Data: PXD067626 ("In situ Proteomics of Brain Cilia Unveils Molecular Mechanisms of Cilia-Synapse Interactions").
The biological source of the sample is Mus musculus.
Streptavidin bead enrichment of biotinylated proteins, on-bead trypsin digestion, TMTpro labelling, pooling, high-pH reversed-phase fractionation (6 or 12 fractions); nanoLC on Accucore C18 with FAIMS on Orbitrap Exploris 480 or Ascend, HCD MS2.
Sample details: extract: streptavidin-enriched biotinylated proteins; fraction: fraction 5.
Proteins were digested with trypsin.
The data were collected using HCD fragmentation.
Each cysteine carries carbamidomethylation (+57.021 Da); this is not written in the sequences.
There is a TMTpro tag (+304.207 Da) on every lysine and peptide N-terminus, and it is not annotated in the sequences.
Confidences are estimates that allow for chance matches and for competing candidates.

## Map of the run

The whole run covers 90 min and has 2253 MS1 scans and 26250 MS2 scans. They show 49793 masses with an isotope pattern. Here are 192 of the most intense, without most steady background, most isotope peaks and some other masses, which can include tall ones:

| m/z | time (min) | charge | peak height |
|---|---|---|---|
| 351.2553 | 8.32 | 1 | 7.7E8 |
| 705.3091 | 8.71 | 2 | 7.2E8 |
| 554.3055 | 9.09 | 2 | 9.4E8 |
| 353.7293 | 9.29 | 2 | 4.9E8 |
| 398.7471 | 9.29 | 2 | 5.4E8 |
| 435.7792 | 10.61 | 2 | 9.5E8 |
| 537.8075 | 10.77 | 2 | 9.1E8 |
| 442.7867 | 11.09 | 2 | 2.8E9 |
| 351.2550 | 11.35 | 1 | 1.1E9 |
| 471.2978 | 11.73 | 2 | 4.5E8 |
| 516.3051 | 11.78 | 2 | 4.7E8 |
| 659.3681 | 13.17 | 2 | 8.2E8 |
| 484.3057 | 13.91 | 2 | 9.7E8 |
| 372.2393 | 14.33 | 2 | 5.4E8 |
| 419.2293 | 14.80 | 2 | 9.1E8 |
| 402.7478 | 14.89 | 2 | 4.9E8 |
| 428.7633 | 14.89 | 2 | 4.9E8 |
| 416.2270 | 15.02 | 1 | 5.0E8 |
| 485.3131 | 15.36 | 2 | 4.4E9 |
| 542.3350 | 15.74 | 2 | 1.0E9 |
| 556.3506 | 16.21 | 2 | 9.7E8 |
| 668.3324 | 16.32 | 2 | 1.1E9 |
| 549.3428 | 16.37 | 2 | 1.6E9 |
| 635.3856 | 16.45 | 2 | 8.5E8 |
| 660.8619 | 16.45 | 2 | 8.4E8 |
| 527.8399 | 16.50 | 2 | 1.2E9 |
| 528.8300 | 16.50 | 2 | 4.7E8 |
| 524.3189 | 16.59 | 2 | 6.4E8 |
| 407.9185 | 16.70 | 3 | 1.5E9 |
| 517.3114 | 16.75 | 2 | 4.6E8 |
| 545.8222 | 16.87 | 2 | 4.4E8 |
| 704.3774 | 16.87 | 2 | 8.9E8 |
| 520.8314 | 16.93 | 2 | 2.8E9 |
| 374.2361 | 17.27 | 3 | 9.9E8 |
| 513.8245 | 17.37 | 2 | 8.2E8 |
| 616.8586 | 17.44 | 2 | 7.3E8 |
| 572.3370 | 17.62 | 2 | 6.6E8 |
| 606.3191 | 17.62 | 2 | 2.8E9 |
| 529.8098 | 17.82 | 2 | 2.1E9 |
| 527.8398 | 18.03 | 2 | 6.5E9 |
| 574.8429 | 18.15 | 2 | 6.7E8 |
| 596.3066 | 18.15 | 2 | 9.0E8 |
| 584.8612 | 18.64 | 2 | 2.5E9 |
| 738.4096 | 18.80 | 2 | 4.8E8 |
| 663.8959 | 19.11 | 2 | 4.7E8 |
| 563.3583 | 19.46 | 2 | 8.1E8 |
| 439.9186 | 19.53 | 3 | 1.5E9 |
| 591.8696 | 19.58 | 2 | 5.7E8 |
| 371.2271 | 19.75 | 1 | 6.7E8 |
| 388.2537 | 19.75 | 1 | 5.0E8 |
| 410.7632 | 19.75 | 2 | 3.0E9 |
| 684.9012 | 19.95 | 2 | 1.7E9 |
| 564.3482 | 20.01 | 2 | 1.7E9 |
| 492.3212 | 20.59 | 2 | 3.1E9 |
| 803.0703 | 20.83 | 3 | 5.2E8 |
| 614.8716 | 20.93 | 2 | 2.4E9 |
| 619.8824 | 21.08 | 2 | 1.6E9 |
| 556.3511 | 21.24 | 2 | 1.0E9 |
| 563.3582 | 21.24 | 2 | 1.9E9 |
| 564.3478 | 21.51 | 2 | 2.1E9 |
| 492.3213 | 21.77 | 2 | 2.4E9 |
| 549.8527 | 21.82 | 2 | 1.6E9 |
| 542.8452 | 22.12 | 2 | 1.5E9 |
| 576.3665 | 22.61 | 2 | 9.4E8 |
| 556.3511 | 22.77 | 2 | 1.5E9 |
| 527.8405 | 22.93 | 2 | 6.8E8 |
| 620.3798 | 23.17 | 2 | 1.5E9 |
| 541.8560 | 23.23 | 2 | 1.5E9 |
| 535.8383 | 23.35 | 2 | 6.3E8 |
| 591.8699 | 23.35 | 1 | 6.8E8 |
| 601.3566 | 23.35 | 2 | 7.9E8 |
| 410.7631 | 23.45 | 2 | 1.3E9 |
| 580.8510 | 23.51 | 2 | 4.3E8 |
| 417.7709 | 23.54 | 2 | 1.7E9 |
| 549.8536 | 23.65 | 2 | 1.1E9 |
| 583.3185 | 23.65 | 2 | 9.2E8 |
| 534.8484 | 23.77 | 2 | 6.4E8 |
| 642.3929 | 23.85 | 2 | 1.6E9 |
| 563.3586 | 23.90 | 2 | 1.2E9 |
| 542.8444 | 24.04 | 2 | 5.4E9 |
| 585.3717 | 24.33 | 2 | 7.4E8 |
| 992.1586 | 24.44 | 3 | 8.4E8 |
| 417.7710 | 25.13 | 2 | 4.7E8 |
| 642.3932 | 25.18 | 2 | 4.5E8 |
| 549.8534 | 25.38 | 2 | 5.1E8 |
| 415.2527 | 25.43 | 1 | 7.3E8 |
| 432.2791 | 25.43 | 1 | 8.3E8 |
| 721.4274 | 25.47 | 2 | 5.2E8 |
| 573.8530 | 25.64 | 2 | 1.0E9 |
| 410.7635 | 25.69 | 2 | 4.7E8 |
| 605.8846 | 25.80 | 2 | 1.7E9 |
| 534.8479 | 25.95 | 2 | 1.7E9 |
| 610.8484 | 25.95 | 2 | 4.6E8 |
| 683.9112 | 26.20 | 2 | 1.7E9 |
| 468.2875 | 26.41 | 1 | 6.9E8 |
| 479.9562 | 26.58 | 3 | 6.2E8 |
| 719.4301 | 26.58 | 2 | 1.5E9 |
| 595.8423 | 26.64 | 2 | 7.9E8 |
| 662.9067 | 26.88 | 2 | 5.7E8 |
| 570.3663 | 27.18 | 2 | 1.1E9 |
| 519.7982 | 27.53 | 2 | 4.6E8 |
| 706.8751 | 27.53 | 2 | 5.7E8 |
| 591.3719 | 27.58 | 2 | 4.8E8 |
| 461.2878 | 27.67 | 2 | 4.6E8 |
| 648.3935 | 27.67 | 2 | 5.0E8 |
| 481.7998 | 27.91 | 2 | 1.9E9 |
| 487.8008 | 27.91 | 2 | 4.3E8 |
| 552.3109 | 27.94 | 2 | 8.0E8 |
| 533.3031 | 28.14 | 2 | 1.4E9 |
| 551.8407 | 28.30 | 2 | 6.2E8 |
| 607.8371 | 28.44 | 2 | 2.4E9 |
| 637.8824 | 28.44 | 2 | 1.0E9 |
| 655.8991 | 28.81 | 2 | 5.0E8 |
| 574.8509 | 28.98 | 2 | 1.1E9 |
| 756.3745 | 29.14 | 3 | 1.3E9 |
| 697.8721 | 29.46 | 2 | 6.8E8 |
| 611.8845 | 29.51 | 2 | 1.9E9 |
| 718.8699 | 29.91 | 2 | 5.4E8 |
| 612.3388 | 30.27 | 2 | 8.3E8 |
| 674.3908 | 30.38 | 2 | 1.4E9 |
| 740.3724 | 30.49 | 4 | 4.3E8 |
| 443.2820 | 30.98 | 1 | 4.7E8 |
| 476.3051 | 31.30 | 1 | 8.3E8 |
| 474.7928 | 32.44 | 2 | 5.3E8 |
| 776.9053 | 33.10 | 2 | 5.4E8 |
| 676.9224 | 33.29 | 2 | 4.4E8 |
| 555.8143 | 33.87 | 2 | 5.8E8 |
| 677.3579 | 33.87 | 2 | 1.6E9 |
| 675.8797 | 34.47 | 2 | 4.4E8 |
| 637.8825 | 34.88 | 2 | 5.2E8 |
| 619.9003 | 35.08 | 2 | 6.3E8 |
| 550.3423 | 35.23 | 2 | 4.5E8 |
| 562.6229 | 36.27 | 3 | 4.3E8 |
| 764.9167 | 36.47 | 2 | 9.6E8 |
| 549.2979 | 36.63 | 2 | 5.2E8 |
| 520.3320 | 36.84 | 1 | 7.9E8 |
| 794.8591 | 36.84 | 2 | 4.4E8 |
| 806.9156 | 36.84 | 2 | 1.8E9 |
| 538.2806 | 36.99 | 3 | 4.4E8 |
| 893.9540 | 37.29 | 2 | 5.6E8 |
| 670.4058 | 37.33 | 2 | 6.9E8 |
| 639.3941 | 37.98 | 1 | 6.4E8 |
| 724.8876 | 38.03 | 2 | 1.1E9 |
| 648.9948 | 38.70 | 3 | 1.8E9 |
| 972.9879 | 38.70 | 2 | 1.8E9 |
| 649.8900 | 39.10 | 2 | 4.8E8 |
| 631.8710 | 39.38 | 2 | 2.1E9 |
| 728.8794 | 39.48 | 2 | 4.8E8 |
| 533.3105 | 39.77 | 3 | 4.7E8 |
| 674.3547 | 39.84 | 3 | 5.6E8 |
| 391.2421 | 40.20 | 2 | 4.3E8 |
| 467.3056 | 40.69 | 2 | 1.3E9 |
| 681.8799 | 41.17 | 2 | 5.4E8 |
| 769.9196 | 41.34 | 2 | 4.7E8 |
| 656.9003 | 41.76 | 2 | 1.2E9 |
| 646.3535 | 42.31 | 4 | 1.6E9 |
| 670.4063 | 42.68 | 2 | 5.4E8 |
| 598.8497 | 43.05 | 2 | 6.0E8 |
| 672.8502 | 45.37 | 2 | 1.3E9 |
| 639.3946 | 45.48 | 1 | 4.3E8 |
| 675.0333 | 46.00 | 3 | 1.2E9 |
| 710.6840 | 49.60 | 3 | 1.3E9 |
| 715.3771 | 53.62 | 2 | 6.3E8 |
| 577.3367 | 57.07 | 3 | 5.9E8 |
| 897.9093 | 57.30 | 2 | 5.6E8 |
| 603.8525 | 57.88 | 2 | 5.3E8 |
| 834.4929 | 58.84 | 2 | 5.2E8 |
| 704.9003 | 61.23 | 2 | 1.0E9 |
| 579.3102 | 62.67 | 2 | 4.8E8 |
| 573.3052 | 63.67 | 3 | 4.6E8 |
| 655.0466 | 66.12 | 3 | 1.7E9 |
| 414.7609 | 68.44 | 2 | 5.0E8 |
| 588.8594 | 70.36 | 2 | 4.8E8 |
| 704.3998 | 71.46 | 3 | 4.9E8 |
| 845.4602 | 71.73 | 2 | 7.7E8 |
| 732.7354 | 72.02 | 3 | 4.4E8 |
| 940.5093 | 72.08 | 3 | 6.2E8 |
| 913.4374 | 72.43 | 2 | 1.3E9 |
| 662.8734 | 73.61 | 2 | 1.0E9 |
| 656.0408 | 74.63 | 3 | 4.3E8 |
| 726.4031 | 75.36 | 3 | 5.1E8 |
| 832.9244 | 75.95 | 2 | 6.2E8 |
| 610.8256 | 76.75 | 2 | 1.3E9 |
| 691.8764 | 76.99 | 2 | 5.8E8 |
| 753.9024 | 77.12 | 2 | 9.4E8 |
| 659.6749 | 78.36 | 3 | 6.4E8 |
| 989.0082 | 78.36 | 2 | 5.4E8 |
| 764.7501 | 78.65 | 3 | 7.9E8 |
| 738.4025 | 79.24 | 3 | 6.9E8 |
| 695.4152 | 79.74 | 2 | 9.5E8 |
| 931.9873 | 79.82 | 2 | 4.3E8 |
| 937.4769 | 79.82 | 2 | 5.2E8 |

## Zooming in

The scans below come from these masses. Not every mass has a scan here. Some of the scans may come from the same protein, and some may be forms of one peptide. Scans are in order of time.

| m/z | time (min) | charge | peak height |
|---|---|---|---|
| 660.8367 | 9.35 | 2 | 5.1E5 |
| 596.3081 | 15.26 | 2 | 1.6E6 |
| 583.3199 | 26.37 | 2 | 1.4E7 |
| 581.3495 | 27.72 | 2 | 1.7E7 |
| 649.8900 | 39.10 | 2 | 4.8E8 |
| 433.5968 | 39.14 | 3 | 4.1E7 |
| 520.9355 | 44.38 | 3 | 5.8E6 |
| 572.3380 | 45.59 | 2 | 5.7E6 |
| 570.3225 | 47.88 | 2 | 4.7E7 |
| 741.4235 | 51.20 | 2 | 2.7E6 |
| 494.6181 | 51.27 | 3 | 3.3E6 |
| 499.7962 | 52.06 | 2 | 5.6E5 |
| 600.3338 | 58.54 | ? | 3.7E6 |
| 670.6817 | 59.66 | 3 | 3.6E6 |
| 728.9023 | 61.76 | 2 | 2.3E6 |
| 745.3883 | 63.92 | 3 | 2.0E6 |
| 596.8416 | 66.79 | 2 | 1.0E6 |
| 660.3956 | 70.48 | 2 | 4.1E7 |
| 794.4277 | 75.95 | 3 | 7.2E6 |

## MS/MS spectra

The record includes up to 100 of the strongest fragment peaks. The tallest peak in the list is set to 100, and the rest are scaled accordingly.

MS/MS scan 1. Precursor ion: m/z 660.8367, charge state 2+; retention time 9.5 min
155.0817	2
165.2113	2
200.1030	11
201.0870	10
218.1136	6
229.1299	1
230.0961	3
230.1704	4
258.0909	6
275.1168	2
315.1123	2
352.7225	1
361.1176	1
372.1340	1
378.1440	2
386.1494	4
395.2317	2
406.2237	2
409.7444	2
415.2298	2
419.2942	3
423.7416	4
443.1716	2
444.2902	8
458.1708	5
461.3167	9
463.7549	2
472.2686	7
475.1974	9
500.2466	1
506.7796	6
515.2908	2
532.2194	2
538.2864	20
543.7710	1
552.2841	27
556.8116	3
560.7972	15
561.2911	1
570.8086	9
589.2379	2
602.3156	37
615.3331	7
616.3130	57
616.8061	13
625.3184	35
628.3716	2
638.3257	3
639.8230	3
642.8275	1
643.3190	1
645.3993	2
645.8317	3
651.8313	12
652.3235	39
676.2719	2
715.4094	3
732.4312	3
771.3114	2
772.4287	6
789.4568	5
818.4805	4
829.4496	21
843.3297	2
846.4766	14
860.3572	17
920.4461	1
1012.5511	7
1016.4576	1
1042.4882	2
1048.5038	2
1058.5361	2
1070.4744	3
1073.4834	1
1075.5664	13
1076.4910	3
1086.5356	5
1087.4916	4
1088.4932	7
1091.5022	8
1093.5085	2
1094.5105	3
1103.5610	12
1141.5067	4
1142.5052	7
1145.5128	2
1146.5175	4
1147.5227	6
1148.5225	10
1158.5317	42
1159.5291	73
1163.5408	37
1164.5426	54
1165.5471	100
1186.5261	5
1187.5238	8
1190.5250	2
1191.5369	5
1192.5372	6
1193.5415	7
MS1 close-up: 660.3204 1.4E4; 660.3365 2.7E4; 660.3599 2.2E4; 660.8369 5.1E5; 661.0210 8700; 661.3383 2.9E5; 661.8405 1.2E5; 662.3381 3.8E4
Match: RPSSGGPCQA
Confidence: 99%
Alternative assignments: none
Source protein: Neurexin-2 (Nrxn2, E9Q7X7)
Annotation:
218.1136	y(2)
378.1440	y(3)
475.1974	y(4)
532.2194	y(5)
589.2379	y(6)
676.2719	y(7)
860.3572	y(9)
461.3167	b(1)
645.3993	b(3)
732.4312	b(4)
789.4568	b(5)
395.2317	b(5)(2+)
846.4766	b(6)
423.7416	b(6)(2+)
472.2686	b(7)(2+)
1103.5610	b(8)
552.2841	b(8)(2+)
616.3130	b(9)(2+)
200.1030	y(2)-18
201.0870	y(2)-17
361.1176	y(3)-17
458.1708	y(4)-17
843.3297	y(9)-17
628.3716	b(3)-17
715.4094	b(4)-17
772.4287	b(5)-17
829.4496	b(6)-17
415.2298	b(6)-17(2+)
463.7549	b(7)-17(2+)
1086.5356	b(8)-17
543.7710	b(8)-17(2+)
818.4805	a(6)
1075.5664	a(8)
651.8313	parent-18(2+)
652.3235	parent-17(2+)
315.1123	GPC internal
372.1340	GGPC internal
386.1494	PCQ internal
443.1716	GPCQ internal

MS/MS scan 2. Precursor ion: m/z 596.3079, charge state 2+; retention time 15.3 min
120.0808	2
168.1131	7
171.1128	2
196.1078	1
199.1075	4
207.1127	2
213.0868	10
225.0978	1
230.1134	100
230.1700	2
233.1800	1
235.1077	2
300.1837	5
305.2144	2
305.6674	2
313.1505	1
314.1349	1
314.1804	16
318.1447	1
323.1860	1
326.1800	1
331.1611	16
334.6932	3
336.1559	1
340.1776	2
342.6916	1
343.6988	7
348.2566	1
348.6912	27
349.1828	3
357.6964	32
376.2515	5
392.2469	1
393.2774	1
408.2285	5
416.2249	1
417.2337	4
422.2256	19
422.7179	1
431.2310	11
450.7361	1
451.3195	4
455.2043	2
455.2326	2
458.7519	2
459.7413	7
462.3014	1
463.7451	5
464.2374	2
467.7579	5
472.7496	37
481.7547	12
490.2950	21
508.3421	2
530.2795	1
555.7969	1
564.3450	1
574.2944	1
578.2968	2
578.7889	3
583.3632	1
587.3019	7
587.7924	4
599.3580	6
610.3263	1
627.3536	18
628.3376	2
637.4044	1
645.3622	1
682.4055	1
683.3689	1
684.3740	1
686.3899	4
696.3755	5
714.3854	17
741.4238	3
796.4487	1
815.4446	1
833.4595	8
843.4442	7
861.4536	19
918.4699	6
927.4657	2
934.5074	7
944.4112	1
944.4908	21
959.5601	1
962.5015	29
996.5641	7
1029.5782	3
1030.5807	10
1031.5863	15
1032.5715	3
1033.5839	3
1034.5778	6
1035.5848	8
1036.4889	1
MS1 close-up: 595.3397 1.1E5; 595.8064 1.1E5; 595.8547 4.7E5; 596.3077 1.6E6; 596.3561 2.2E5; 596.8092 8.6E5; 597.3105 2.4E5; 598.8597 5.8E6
Match: ANHSFTPN
Confidence: 99%
Alternative assignments: none
Source protein: Histone-lysine N-methyltransferase SETD7 (Setd7, Q8VHL1)
Annotation:
230.1134	y(2)
331.1611	y(3)
376.2515	b(1)
490.2950	b(2)
627.3536	b(3)
714.3854	b(4)
357.6964	b(4)(2+)
861.4536	b(5)
431.2310	b(5)(2+)
962.5015	b(6)
481.7547	b(6)(2+)
530.2795	b(7)(2+)
213.0868	y(2)-17
313.1505	y(3)-18
314.1349	y(3)-17
610.3263	b(3)-17
696.3755	b(4)-18
348.6912	b(4)-18(2+)
349.1828	b(4)-17(2+)
843.4442	b(5)-18
422.2256	b(5)-18(2+)
422.7179	b(5)-17(2+)
944.4908	b(6)-18
472.7496	b(6)-18(2+)
348.2566	a(1)
462.3014	a(2)
599.3580	a(3)
686.3899	a(4)
833.4595	a(5)
934.5074	a(6)
587.3019	parent-18(2+)
587.7924	parent-17(2+)
171.1128	TP-28 internal
199.1075	TP internal
207.1127	SF-28 internal
225.0978	HS internal
235.1077	SF internal
318.1447	SFT-18 internal
336.1559	SFT internal
120.0808	F immonium
305.2144	whole tag

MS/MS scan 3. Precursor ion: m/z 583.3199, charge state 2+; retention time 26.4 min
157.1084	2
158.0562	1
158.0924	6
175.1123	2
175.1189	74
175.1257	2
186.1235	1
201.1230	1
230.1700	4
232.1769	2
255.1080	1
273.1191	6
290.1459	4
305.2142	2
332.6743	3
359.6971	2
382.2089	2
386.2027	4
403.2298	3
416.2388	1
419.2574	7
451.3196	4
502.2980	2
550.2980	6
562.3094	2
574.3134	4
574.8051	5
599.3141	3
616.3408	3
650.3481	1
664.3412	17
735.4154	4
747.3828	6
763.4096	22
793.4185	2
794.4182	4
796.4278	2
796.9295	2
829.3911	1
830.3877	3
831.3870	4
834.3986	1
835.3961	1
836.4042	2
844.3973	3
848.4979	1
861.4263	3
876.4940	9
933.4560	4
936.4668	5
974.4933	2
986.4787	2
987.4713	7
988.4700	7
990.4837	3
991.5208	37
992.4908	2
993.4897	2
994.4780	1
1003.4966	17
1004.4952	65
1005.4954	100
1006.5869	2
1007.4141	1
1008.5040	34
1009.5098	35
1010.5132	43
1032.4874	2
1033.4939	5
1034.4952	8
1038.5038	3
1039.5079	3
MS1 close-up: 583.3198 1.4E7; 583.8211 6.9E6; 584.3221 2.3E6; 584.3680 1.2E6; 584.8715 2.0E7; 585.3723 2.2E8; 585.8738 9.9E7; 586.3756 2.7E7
Match: NMNVIDR
Confidence: 99%
Alternative assignments: none
Source protein: Puromycin-sensitive aminopeptidase (Npepps, Q11011)
Annotation:
175.1189	y(1)
290.1459	y(2)
403.2298	y(3)
502.2980	y(4)
616.3408	y(5)
747.3828	y(6)
419.2574	b(1)
550.2980	b(2)
664.3412	b(3)
763.4096	b(4)
876.4940	b(5)
991.5208	b(6)
157.1084	y(1)-18
158.0924	y(1)-17
273.1191	y(2)-17
386.2027	y(3)-17
599.3141	y(5)-17
974.4933	b(6)-17
735.4154	a(4)
848.4979	a(5)
574.3134	parent-18(2+)
574.8051	parent-17(2+)
305.2142	whole tag

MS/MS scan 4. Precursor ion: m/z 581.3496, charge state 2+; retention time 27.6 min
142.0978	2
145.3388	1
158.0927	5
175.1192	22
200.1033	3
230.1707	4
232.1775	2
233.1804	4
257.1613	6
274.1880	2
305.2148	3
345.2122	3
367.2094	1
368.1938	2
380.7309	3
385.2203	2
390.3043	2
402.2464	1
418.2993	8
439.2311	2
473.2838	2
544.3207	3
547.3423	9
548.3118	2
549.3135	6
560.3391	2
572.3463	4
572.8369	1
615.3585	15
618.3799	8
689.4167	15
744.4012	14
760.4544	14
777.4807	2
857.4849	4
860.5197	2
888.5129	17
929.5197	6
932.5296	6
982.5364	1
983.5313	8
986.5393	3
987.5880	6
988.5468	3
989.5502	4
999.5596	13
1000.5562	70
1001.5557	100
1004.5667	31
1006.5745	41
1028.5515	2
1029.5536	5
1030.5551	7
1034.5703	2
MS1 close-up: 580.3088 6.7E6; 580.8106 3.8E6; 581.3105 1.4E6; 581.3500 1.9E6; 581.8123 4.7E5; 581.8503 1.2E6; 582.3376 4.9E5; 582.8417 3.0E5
Match: LEAAAQVR
Confidence: 99%
Alternative assignments: none
Source protein: Puromycin-sensitive aminopeptidase (Npepps, Q11011)
Annotation:
175.1192	y(1)
274.1880	y(2)
402.2464	y(3)
473.2838	y(4)
544.3207	y(5)
615.3585	y(6)
744.4012	y(7)
418.2993	b(1)
547.3423	b(2)
618.3799	b(3)
689.4167	b(4)
760.4544	b(5)
888.5129	b(6)
987.5880	b(7)
158.0927	y(1)-17
257.1613	y(2)-17
385.2203	y(3)-17
390.3043	a(1)
860.5197	a(6)
572.3463	parent-18(2+)
572.8369	parent-17(2+)
305.2148	whole tag

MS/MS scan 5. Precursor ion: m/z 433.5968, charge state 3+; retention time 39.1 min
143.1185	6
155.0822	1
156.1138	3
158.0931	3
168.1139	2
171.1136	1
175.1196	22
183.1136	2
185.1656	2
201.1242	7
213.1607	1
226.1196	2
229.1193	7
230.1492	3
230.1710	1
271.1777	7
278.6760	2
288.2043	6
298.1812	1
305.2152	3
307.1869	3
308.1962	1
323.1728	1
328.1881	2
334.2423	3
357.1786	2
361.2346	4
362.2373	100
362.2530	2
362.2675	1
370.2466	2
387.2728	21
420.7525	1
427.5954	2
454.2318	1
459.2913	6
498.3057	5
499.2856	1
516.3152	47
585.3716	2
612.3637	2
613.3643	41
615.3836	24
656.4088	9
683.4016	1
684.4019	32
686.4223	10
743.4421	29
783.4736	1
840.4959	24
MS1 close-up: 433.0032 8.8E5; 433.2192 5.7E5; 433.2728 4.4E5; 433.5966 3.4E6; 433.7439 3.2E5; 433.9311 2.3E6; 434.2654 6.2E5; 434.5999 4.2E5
Match: GPPGAVEVIR
Confidence: 99%
Alternative assignments: none
Source protein: Neurexin-2 (Nrxn2, E9Q7X7)
Annotation:
175.1196	y(1)
288.2043	y(2)
387.2728	y(3)
516.3152	y(4)
615.3836	y(5)
308.1962	y(5)(2+)
686.4223	y(6)
743.4421	y(7)
840.4959	y(8)
420.7525	y(8)(2+)
362.2373	b(1)
459.2913	b(2)
613.3643	b(4)
684.4019	b(5)
783.4736	b(6)
158.0931	y(1)-17
271.1777	y(2)-17
370.2466	y(3)-17
498.3057	y(4)-18
499.2856	y(4)-17
334.2423	a(1)
585.3716	a(4)
656.4088	a(5)
427.5954	parent-18(3+)
143.1185	AV-28 internal
155.0822	PG internal
171.1136	AV internal
185.1656	VI-28 internal
201.1242	VE-28 internal
213.1607	VI internal
226.1196	PGA internal
229.1193	VE internal
323.1728	PPGA internal
328.1881	VEV internal
357.1786	GAVE internal
454.2318	PGAVE internal
305.2152	whole tag

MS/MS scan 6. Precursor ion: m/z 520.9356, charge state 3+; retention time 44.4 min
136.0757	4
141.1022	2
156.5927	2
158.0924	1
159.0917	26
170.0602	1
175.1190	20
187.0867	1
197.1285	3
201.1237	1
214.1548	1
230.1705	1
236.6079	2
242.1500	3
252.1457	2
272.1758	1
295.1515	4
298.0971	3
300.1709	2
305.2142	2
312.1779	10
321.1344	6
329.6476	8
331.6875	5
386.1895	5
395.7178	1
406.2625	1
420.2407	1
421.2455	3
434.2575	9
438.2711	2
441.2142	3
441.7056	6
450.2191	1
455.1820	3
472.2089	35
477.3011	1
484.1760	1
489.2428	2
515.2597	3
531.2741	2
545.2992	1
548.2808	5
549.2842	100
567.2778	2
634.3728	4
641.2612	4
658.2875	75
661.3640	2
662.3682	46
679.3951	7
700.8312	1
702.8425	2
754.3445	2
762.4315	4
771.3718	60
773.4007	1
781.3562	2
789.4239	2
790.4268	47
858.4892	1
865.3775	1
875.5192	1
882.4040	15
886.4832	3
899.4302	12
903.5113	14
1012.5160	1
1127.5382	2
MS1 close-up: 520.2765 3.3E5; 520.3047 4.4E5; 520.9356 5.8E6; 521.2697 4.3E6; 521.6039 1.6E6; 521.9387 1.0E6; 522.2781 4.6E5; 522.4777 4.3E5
Match: EDLQLWCHR
Confidence: 99%
Alternative assignments: none
Source protein: Lysocardiolipin acyltransferase 1 (Lclat1, Q3UN02)
Annotation:
175.1190	y(1)
312.1779	y(2)
156.5927	y(2)(2+)
472.2089	y(3)
236.6079	y(3)(2+)
658.2875	y(4)
329.6476	y(4)(2+)
771.3718	y(5)
386.1895	y(5)(2+)
899.4302	y(6)
450.2191	y(6)(2+)
1012.5160	y(7)
1127.5382	y(8)
434.2575	b(1)
549.2842	b(2)
662.3682	b(3)
790.4268	b(4)
903.5113	b(5)
158.0924	y(1)-17
295.1515	y(2)-17
455.1820	y(3)-17
641.2612	y(4)-17
321.1344	y(4)-17(2+)
754.3445	y(5)-17
882.4040	y(6)-17
441.7056	y(6)-17(2+)
531.2741	b(2)-18
773.4007	b(4)-17
886.4832	b(5)-17
406.2625	a(1)
634.3728	a(3)
762.4315	a(4)
875.5192	a(5)
515.2597	parent-17(3+)
214.1548	LQ-28 internal
242.1500	LQ internal
272.1758	LW-28 internal
298.0971	CH internal
300.1709	LW internal
484.1760	WCH internal
159.0917	W immonium
305.2142	whole tag

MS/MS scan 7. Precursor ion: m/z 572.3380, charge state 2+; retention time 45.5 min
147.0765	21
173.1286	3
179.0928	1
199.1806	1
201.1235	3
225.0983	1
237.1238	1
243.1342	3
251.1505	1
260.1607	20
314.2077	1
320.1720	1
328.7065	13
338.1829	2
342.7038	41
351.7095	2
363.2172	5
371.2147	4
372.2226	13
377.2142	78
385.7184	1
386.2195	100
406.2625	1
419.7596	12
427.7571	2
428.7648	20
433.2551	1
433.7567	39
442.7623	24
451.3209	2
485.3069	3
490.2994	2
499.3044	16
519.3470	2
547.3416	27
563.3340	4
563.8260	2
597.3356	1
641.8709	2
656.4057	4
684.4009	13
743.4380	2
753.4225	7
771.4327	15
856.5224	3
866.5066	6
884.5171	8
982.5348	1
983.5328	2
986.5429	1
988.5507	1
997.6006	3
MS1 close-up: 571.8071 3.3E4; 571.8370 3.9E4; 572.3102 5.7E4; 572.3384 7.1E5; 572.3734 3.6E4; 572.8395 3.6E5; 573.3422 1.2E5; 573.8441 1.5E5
Match: ELHSILQ
Confidence: 90%
Alternative assignments: none
Source protein: Glycerol-3-phosphate dehydrogenase [NAD(+)], cytoplasmic (Gpd1, P13707)
Annotation:
147.0765	y(1)
260.1607	y(2)
597.3356	y(5)
547.3416	b(2)
684.4009	b(3)
771.4327	b(4)
386.2195	b(4)(2+)
884.5171	b(5)
442.7623	b(5)(2+)
997.6006	b(6)
499.3044	b(6)(2+)
243.1342	y(2)-17
753.4225	b(4)-18
377.2142	b(4)-18(2+)
866.5066	b(5)-18
433.7567	b(5)-18(2+)
490.2994	b(6)-18(2+)
406.2625	a(1)
519.3470	a(2)
656.4057	a(3)
743.4380	a(4)
856.5224	a(5)
563.3340	parent-18(2+)
563.8260	parent-17(2+)
173.1286	SI-28 internal
201.1235	SI internal
225.0983	HS internal
251.1505	LH internal
314.2077	SIL internal
320.1720	LHS-18 internal
338.1829	LHS internal

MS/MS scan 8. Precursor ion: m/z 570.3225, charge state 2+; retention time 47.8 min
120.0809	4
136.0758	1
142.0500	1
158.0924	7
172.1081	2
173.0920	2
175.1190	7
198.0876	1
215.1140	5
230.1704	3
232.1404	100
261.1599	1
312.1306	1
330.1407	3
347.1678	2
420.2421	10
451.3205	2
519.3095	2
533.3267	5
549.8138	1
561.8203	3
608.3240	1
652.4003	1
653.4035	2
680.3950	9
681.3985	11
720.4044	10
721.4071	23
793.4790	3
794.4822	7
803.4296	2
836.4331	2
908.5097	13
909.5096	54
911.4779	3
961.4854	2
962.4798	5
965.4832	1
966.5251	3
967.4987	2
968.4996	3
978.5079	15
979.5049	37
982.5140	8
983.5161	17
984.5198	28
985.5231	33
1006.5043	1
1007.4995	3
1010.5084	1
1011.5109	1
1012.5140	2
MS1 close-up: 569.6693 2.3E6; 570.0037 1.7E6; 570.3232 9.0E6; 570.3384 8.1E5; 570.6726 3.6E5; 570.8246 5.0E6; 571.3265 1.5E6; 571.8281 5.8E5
Match: DLFIDGR
Confidence: 99%
Alternative assignments: none
Source protein: Neurexin-2 (Nrxn2, E9Q7X7) (or a close relative)
Annotation:
175.1190	y(1)
232.1404	y(2)
347.1678	y(3)
720.4044	y(6)
420.2421	b(1)
533.3267	b(2)
680.3950	b(3)
793.4790	b(4)
908.5097	b(5)
158.0924	y(1)-17
215.1140	y(2)-17
330.1407	y(3)-17
652.4003	a(3)
120.0809	F immonium

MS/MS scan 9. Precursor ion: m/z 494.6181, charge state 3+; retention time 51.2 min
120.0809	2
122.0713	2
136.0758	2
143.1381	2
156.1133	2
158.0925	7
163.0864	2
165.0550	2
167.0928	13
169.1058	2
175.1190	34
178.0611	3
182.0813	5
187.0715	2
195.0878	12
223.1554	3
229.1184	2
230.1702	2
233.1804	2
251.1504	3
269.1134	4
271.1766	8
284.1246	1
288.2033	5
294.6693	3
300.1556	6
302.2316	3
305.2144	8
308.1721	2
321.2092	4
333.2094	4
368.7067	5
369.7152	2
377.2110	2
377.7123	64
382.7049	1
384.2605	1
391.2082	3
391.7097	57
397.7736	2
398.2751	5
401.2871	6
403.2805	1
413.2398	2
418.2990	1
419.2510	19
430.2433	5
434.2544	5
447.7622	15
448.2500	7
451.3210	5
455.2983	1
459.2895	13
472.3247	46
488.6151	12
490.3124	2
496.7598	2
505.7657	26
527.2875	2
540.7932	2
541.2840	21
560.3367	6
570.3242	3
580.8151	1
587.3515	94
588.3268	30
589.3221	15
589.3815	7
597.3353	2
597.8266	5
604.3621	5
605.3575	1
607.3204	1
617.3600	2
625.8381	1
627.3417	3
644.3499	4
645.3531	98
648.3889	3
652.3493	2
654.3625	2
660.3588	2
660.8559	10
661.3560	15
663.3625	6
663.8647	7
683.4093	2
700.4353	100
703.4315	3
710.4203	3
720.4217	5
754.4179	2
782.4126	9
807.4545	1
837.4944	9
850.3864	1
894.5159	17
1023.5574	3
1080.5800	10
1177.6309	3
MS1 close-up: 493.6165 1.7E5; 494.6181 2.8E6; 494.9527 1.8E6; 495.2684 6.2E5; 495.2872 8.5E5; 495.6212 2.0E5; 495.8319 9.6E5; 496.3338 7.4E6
Match: PGEGHLDALLR
Confidence: 99%
Alternative assignments: none
Source protein: Puromycin-sensitive aminopeptidase (Npepps, Q11011)
Annotation:
175.1190	y(1)
288.2033	y(2)
401.2871	y(3)
472.3247	y(4)
587.3515	y(5)
700.4353	y(6)
837.4944	y(7)
419.2510	y(7)(2+)
894.5159	y(8)
447.7622	y(8)(2+)
1023.5574	y(9)
1080.5800	y(10)
540.7932	y(10)(2+)
459.2895	b(2)
588.3268	b(3)
645.3531	b(4)
782.4126	b(5)
391.7097	b(5)(2+)
448.2500	b(6)(2+)
505.7657	b(7)(2+)
541.2840	b(8)(2+)
597.8266	b(9)(2+)
654.3625	b(10)(2+)
158.0925	y(1)-17
271.1766	y(2)-17
384.2605	y(3)-17
455.2983	y(4)-17
683.4093	y(6)-17
570.3242	b(3)-18
627.3417	b(4)-18
382.7049	b(5)-18(2+)
496.7598	b(7)-18(2+)
560.3367	a(3)
617.3600	a(4)
754.4179	a(5)
488.6151	parent-18(3+)
167.0928	GH-28 internal
187.0715	GE internal
195.0878	GH internal
223.1554	HL-28 internal
229.1184	LD internal
251.1504	HL internal
300.1556	LDA internal
308.1721	GHL internal
413.2398	LDAL internal
305.2144	whole tag

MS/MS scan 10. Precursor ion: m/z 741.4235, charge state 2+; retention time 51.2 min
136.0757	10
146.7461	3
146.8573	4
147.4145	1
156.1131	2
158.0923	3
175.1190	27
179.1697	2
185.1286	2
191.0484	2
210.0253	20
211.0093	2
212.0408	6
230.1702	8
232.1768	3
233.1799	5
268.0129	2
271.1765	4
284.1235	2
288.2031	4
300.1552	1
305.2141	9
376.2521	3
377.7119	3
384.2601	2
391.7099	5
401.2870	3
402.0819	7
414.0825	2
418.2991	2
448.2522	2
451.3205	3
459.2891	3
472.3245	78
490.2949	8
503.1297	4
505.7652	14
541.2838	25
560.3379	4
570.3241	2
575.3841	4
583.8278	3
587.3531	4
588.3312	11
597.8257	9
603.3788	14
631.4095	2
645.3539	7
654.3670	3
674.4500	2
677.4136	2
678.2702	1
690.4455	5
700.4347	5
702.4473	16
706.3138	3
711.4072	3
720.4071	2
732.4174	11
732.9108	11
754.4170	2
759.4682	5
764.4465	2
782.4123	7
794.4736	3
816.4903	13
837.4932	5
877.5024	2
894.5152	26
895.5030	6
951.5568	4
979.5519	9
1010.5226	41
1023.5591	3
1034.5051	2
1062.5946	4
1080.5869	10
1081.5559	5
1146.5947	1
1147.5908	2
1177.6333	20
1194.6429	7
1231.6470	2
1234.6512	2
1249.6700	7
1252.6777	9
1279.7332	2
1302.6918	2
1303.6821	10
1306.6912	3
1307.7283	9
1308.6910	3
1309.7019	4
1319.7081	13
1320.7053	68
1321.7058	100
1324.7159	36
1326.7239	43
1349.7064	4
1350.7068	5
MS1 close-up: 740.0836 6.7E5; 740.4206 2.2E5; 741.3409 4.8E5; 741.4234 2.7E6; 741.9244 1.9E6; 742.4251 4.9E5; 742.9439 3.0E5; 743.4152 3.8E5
The same neutral mass as scan 9, at another charge and at about the same time. Shared peaks include scan 9's y(3), y(4), y(5), y(6), y(7), y(8), y(9) and y(10).
Match: PGEGHLDALLR
Confidence: 99%
Alternative assignments: none
Source protein: Puromycin-sensitive aminopeptidase (Npepps, Q11011)
Annotation:
175.1190	y(1)
288.2031	y(2)
401.2870	y(3)
472.3245	y(4)
587.3531	y(5)
700.4347	y(6)
837.4932	y(7)
894.5152	y(8)
1023.5591	y(9)
1080.5869	y(10)
459.2891	b(2)
588.3312	b(3)
645.3539	b(4)
782.4123	b(5)
391.7099	b(5)(2+)
895.5030	b(6)
448.2522	b(6)(2+)
1010.5226	b(7)
505.7652	b(7)(2+)
1081.5559	b(8)
541.2838	b(8)(2+)
1194.6429	b(9)
597.8257	b(9)(2+)
1307.7283	b(10)
654.3670	b(10)(2+)
158.0923	y(1)-17
271.1765	y(2)-17
384.2601	y(3)-17
570.3241	b(3)-18
560.3379	a(3)
754.4170	a(5)
1279.7332	a(10)
732.4174	parent-18(2+)
732.9108	parent-17(2+)
300.1552	LDA internal
305.2141	whole tag

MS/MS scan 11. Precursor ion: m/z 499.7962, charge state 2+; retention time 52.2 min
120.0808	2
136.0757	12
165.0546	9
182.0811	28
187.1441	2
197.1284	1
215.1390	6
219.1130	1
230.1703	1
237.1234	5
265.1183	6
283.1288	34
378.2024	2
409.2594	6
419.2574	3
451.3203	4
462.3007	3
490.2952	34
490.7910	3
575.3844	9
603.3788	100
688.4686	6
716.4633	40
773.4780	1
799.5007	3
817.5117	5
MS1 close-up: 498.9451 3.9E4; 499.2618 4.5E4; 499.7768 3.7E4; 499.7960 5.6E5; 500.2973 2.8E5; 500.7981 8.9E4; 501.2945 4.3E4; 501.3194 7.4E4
Match: GGALITY
Confidence: 99%
Alternative assignments: none
Source protein: Neurexin-2 (Nrxn2, E9Q7X7)
Annotation:
182.0811	y(1)
283.1288	y(2)
419.2574	b(2)
490.2952	b(3)
603.3788	b(4)
716.4633	b(5)
817.5117	b(6)
265.1183	y(2)-18
378.2024	y(3)-18
799.5007	b(6)-18
462.3007	a(3)
575.3844	a(4)
688.4686	a(5)
490.7910	parent-18(2+)
187.1441	IT-28 internal
197.1284	IT-18 internal
215.1390	IT internal
136.0757	Y immonium

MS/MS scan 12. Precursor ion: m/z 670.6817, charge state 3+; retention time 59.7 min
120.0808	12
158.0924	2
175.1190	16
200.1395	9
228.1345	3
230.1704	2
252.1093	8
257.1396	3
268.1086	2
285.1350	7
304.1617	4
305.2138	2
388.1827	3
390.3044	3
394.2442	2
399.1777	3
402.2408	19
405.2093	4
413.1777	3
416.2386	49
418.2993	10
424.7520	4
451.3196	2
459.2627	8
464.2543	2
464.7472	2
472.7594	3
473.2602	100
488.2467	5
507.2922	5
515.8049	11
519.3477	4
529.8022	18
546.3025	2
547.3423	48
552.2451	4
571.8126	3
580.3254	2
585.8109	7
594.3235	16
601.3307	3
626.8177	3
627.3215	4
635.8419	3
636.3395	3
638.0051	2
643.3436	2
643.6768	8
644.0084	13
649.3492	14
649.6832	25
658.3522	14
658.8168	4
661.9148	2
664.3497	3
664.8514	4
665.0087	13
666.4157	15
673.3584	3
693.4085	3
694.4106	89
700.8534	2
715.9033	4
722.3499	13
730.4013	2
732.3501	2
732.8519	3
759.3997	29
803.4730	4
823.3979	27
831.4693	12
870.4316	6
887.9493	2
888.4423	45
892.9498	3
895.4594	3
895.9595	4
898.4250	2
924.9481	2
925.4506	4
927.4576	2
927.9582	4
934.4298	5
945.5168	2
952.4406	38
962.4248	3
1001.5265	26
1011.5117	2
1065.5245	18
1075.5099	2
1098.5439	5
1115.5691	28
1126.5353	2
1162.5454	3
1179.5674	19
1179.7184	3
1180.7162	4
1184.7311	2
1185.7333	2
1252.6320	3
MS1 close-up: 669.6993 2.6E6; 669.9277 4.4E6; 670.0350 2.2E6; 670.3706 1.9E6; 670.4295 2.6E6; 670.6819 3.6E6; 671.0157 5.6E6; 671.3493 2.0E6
Match: LEFHNIETGIM(ox)TER
Confidence: 99%
Alternative assignments: none
Source protein: Neurexin-2 (Nrxn2, E9Q7X7)
Annotation:
175.1190	y(1)
304.1617	y(2)
405.2093	y(3)
552.2451	y(4)
722.3499	y(6)
823.3979	y(7)
952.4406	y(8)
1065.5245	y(9)
1179.5674	y(10)
658.8168	y(11)(2+)
732.3501	y(12)(2+)
418.2993	b(1)
547.3423	b(2)
694.4106	b(3)
831.4693	b(4)
416.2386	b(4)(2+)
945.5168	b(5)
473.2602	b(5)(2+)
529.8022	b(6)(2+)
594.3235	b(7)(2+)
673.3584	b(9)(2+)
158.0924	y(1)-17
388.1827	y(3)-17
488.2467	y(4)-64
601.3307	y(5)-64
658.3522	y(6)-64
759.3997	y(7)-64
888.4423	y(8)-64
934.4298	y(8)-18
1001.5265	y(9)-64
1115.5691	y(10)-64
1162.5454	y(10)-17
1252.6320	y(11)-64
626.8177	y(11)-64(2+)
464.2543	b(5)-18(2+)
464.7472	b(5)-17(2+)
585.8109	b(7)-17(2+)
635.8419	b(8)-18(2+)
636.3395	b(8)-17(2+)
664.3497	b(9)-18(2+)
390.3044	a(1)
519.3477	a(2)
666.4157	a(3)
803.4730	a(4)
649.3492	parent-64(3+)
665.0087	parent-17(3+)
200.1395	NI-28 internal
228.1345	NI internal
252.1093	HN internal
257.1396	FH-28 internal
285.1350	FH internal
399.1777	FHN internal
120.0808	F immonium
305.2138	whole tag
627.3215	y(11)-64(2+)+i
649.6832	parent-64(3+)+i
664.8514	b(9)-18(2+)+i
732.8519	y(12)(2+)+i

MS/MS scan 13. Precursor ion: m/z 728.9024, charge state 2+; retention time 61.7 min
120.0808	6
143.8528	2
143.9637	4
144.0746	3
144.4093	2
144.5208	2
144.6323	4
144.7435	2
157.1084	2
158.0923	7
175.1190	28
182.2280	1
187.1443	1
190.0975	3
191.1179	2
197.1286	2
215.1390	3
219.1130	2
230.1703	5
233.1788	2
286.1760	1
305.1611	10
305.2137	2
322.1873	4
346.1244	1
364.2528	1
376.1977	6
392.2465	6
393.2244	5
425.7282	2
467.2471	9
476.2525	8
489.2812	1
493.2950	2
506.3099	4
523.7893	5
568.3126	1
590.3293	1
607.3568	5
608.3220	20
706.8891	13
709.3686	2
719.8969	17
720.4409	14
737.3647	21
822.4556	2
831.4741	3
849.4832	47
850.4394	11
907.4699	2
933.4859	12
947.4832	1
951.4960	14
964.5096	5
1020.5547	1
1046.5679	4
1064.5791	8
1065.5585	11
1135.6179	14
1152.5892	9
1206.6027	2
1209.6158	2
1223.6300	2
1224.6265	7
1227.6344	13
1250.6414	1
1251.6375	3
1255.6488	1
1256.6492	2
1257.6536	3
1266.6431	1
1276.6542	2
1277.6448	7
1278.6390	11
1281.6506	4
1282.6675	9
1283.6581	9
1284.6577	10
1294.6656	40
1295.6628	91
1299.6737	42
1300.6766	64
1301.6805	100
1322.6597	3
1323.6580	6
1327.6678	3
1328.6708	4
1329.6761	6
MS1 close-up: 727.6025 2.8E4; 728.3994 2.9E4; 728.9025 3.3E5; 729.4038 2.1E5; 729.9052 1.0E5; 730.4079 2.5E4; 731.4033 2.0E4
Match: STDEITLAFR
Confidence: 99%
Alternative assignments: none
Source protein: Neurexin-2 (Nrxn2, E9Q7X7)
Annotation:
175.1190	y(1)
322.1873	y(2)
393.2244	y(3)
506.3099	y(4)
607.3568	y(5)
720.4409	y(6)
849.4832	y(7)
964.5096	y(8)
1065.5585	y(9)
392.2465	b(1)
493.2950	b(2)
608.3220	b(3)
737.3647	b(4)
951.4960	b(6)
1064.5791	b(7)
1135.6179	b(8)
157.1084	y(1)-18
158.0923	y(1)-17
305.1611	y(2)-17
376.1977	y(3)-17
489.2812	y(4)-17
590.3293	y(5)-17
831.4741	y(7)-18
947.4832	y(8)-17
933.4859	b(6)-18
1046.5679	b(7)-18
364.2528	a(1)
709.3686	a(4)
719.8969	parent-18(2+)
286.1760	TLA internal
346.1244	TDE internal
120.0808	F immonium
305.2137	whole tag

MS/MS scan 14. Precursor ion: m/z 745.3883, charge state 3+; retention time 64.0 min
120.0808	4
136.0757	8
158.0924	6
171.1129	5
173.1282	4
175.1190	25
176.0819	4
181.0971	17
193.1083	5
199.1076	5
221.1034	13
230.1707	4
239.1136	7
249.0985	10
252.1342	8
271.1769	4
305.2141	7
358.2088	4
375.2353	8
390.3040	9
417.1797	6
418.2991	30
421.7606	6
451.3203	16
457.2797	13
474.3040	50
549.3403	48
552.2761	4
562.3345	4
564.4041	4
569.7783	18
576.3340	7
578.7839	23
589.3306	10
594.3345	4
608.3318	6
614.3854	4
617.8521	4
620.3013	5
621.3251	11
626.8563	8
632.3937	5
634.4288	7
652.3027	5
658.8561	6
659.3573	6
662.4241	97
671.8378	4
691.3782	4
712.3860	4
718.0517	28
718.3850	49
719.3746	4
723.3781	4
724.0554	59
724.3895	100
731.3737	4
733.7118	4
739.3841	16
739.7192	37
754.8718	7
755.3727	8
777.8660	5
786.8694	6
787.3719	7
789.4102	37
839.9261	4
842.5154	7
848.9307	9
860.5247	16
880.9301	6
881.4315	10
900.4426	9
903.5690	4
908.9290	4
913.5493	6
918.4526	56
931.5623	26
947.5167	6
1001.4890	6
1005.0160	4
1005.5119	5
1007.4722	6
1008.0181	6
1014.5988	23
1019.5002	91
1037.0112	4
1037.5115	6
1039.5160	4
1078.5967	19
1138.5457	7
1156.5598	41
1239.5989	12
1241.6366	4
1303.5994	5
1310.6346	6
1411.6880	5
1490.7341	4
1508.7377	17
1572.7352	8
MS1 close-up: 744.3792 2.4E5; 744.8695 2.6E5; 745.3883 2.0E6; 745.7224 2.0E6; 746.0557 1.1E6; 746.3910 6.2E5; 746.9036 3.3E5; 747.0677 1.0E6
Match: IMLPTAM(ox)HTEAEDVSLR
Confidence: 99%
Alternative assignments: none
Source protein: Neurexin-2 (Nrxn2, E9Q7X7)
Annotation:
175.1190	y(1)
375.2353	y(3)
474.3040	y(4)
589.3306	y(5)
789.4102	y(7)
918.4526	y(8)
1019.5002	y(9)
1156.5598	y(10)
578.7839	y(10)(2+)
1303.5994	y(11)
652.3027	y(11)(2+)
1572.7352	y(14)
786.8694	y(14)(2+)
908.9290	y(16)(2+)
418.2991	b(1)
549.3403	b(2)
662.4241	b(3)
860.5247	b(5)
931.5623	b(6)
1078.5967	b(7)
608.3318	b(8)(2+)
658.8561	b(9)(2+)
723.3781	b(10)(2+)
880.9301	b(13)(2+)
158.0924	y(1)-17
271.1769	y(2)-17
358.2088	y(3)-17
457.2797	y(4)-17
900.4426	y(8)-18
1001.4890	y(9)-18
1138.5457	y(10)-18
569.7783	y(10)-18(2+)
1239.5989	y(11)-64
620.3013	y(11)-64(2+)
1310.6346	y(12)-64
1411.6880	y(13)-64
1508.7377	y(14)-64
754.8718	y(14)-64(2+)
777.8660	y(14)-18(2+)
842.5154	b(5)-18
913.5493	b(6)-18
1014.5988	b(7)-64
390.3040	a(1)
634.4288	a(3)
903.5690	a(6)
724.0554	parent-64(3+)
739.3841	parent-18(3+)
739.7192	parent-17(3+)
171.1129	PT-28 internal
181.0971	PT-18 internal
199.1076	PT internal
221.1034	HT-18 internal
239.1136	HT internal
417.1797	PTAM(ox) internal
305.2141	whole tag
659.3573	b(9)(2+)+i
724.3895	parent-64(3+)+i
755.3727	y(14)-64(2+)+i
787.3719	y(14)(2+)+i
881.4315	b(13)(2+)+i

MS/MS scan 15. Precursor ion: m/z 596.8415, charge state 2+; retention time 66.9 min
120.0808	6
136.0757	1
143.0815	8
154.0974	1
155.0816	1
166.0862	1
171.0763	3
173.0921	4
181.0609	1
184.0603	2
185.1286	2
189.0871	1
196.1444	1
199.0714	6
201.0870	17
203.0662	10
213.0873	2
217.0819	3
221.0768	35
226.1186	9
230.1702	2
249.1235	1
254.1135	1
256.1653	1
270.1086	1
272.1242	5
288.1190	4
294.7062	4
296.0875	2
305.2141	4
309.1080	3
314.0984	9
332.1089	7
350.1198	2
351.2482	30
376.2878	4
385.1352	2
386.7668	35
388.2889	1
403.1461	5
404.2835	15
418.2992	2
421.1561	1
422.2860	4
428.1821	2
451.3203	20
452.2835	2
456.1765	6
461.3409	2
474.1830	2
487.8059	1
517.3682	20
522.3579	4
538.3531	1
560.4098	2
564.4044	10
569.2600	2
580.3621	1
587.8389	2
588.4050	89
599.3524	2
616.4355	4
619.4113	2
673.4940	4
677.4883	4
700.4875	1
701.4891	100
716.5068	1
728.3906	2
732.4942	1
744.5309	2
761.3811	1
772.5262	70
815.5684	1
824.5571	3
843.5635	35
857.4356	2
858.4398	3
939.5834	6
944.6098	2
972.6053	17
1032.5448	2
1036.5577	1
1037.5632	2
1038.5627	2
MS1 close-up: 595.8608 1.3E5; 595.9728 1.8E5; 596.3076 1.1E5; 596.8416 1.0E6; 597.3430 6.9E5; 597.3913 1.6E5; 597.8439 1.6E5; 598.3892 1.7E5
Match: VLALAAESD
Confidence: 99%
Alternative assignments: none
Source protein: Neurexin-2 (Nrxn2, E9Q7X7)
Annotation:
221.0768	y(2)
350.1198	y(3)
421.1561	y(4)
404.2835	b(1)
517.3682	b(2)
588.4050	b(3)
701.4891	b(4)
772.5262	b(5)
843.5635	b(6)
972.6053	b(7)
203.0662	y(2)-18
332.1089	y(3)-18
403.1461	y(4)-18
474.1830	y(5)-18
376.2878	a(1)
560.4098	a(3)
673.4940	a(4)
744.5309	a(5)
815.5684	a(6)
944.6098	a(7)
587.8389	parent-18(2+)
143.0815	AA internal
173.0921	AE-28 internal
185.1286	LA internal
189.0871	ES-28 internal
199.0714	ES-18 internal
201.0870	AE internal
217.0819	ES internal
254.1135	AAE-18 internal
256.1653	ALA internal
270.1086	AES-18 internal
272.1242	AAE internal
288.1190	AES internal
305.2141	whole tag

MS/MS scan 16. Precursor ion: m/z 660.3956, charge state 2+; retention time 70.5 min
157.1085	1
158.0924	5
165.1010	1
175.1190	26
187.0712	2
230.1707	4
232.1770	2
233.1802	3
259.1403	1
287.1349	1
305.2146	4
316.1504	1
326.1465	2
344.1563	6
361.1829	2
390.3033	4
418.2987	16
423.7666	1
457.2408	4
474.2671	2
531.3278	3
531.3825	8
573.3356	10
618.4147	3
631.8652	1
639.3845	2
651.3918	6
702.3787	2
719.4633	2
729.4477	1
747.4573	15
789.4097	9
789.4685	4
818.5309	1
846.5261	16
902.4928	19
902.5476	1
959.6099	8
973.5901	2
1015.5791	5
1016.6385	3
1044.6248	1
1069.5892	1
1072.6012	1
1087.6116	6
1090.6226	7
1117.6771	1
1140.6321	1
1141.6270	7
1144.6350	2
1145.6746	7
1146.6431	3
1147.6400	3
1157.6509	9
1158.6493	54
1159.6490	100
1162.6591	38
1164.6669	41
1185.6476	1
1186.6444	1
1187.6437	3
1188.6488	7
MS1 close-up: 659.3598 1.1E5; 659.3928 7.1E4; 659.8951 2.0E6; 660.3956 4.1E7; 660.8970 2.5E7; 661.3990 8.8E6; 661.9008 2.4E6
Match: LISEVIGER
Confidence: 99%
Alternative assignments: none
Source protein: Glycerol-3-phosphate dehydrogenase [NAD(+)], cytoplasmic (Gpd1, P13707)
Annotation:
175.1190	y(1)
361.1829	y(3)
474.2671	y(4)
573.3356	y(5)
702.3787	y(6)
789.4097	y(7)
902.4928	y(8)
418.2987	b(1)
531.3825	b(2)
618.4147	b(3)
747.4573	b(4)
846.5261	b(5)
959.6099	b(6)
1016.6385	b(7)
1145.6746	b(8)
157.1085	y(1)-18
158.0924	y(1)-17
287.1349	y(2)-17
344.1563	y(3)-17
457.2408	y(4)-17
729.4477	b(4)-18
390.3033	a(1)
719.4633	a(4)
818.5309	a(5)
1117.6771	a(8)
651.3918	parent-18(2+)
316.1504	SEV internal
305.2146	whole tag

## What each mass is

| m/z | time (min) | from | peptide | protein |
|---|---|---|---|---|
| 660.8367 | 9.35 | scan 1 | RPSSGGPCQA | Nrxn2 |
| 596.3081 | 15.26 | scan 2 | ANHSFTPN | Setd7 |
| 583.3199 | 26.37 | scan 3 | NMNVIDR | Npepps |
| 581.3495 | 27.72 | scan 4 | LEAAAQVR | Npepps |
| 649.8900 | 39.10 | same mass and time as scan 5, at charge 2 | GPPGAVEVIR | Nrxn2 |
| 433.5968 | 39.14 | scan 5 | GPPGAVEVIR | Nrxn2 |
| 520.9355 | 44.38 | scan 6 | EDLQLWCHR | Lclat1 |
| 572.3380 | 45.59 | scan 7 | ELHSILQ | Gpd1 |
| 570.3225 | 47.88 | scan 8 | DLFIDGR | Nrxn2 (or a close relative) |
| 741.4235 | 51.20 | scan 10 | PGEGHLDALLR | Npepps |
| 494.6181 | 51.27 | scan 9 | PGEGHLDALLR | Npepps |
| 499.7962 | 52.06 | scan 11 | GGALITY | Nrxn2 |
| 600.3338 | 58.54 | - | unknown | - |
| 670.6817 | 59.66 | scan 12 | LEFHNIETGIM(ox)TER | Nrxn2 |
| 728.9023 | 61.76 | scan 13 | STDEITLAFR | Nrxn2 |
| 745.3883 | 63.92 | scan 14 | IMLPTAM(ox)HTEAEDVSLR | Nrxn2 |
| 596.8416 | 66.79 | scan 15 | VLALAAESD | Nrxn2 |
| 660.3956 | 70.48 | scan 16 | LISEVIGER | Gpd1 |
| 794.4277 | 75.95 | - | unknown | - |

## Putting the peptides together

- Scans 1, 5, 8, 11, 12, 13, 14 and 15: 8 peptides of Neurexin-2 (Nrxn2, E9Q7X7). These scans cover residues 310-319, 660-666, 743-759, 855-868, 1144-1150, 1320-1328, 1470-1479 and 1619-1628 of its 1710 residues. 1 of the peptides could also come from a close relative.
- Scans 3, 4, 9 and 10: 3 peptides of Puromycin-sensitive aminopeptidase (Npepps, Q11011). These scans cover residues 81-88, 216-222 and 697-707 of its 920 residues.
- Scans 7 and 16: 2 peptides of Glycerol-3-phosphate dehydrogenase [NAD(+)], cytoplasmic (Gpd1, P13707). These scans cover residues 131-139 and 305-311 of its 349 residues.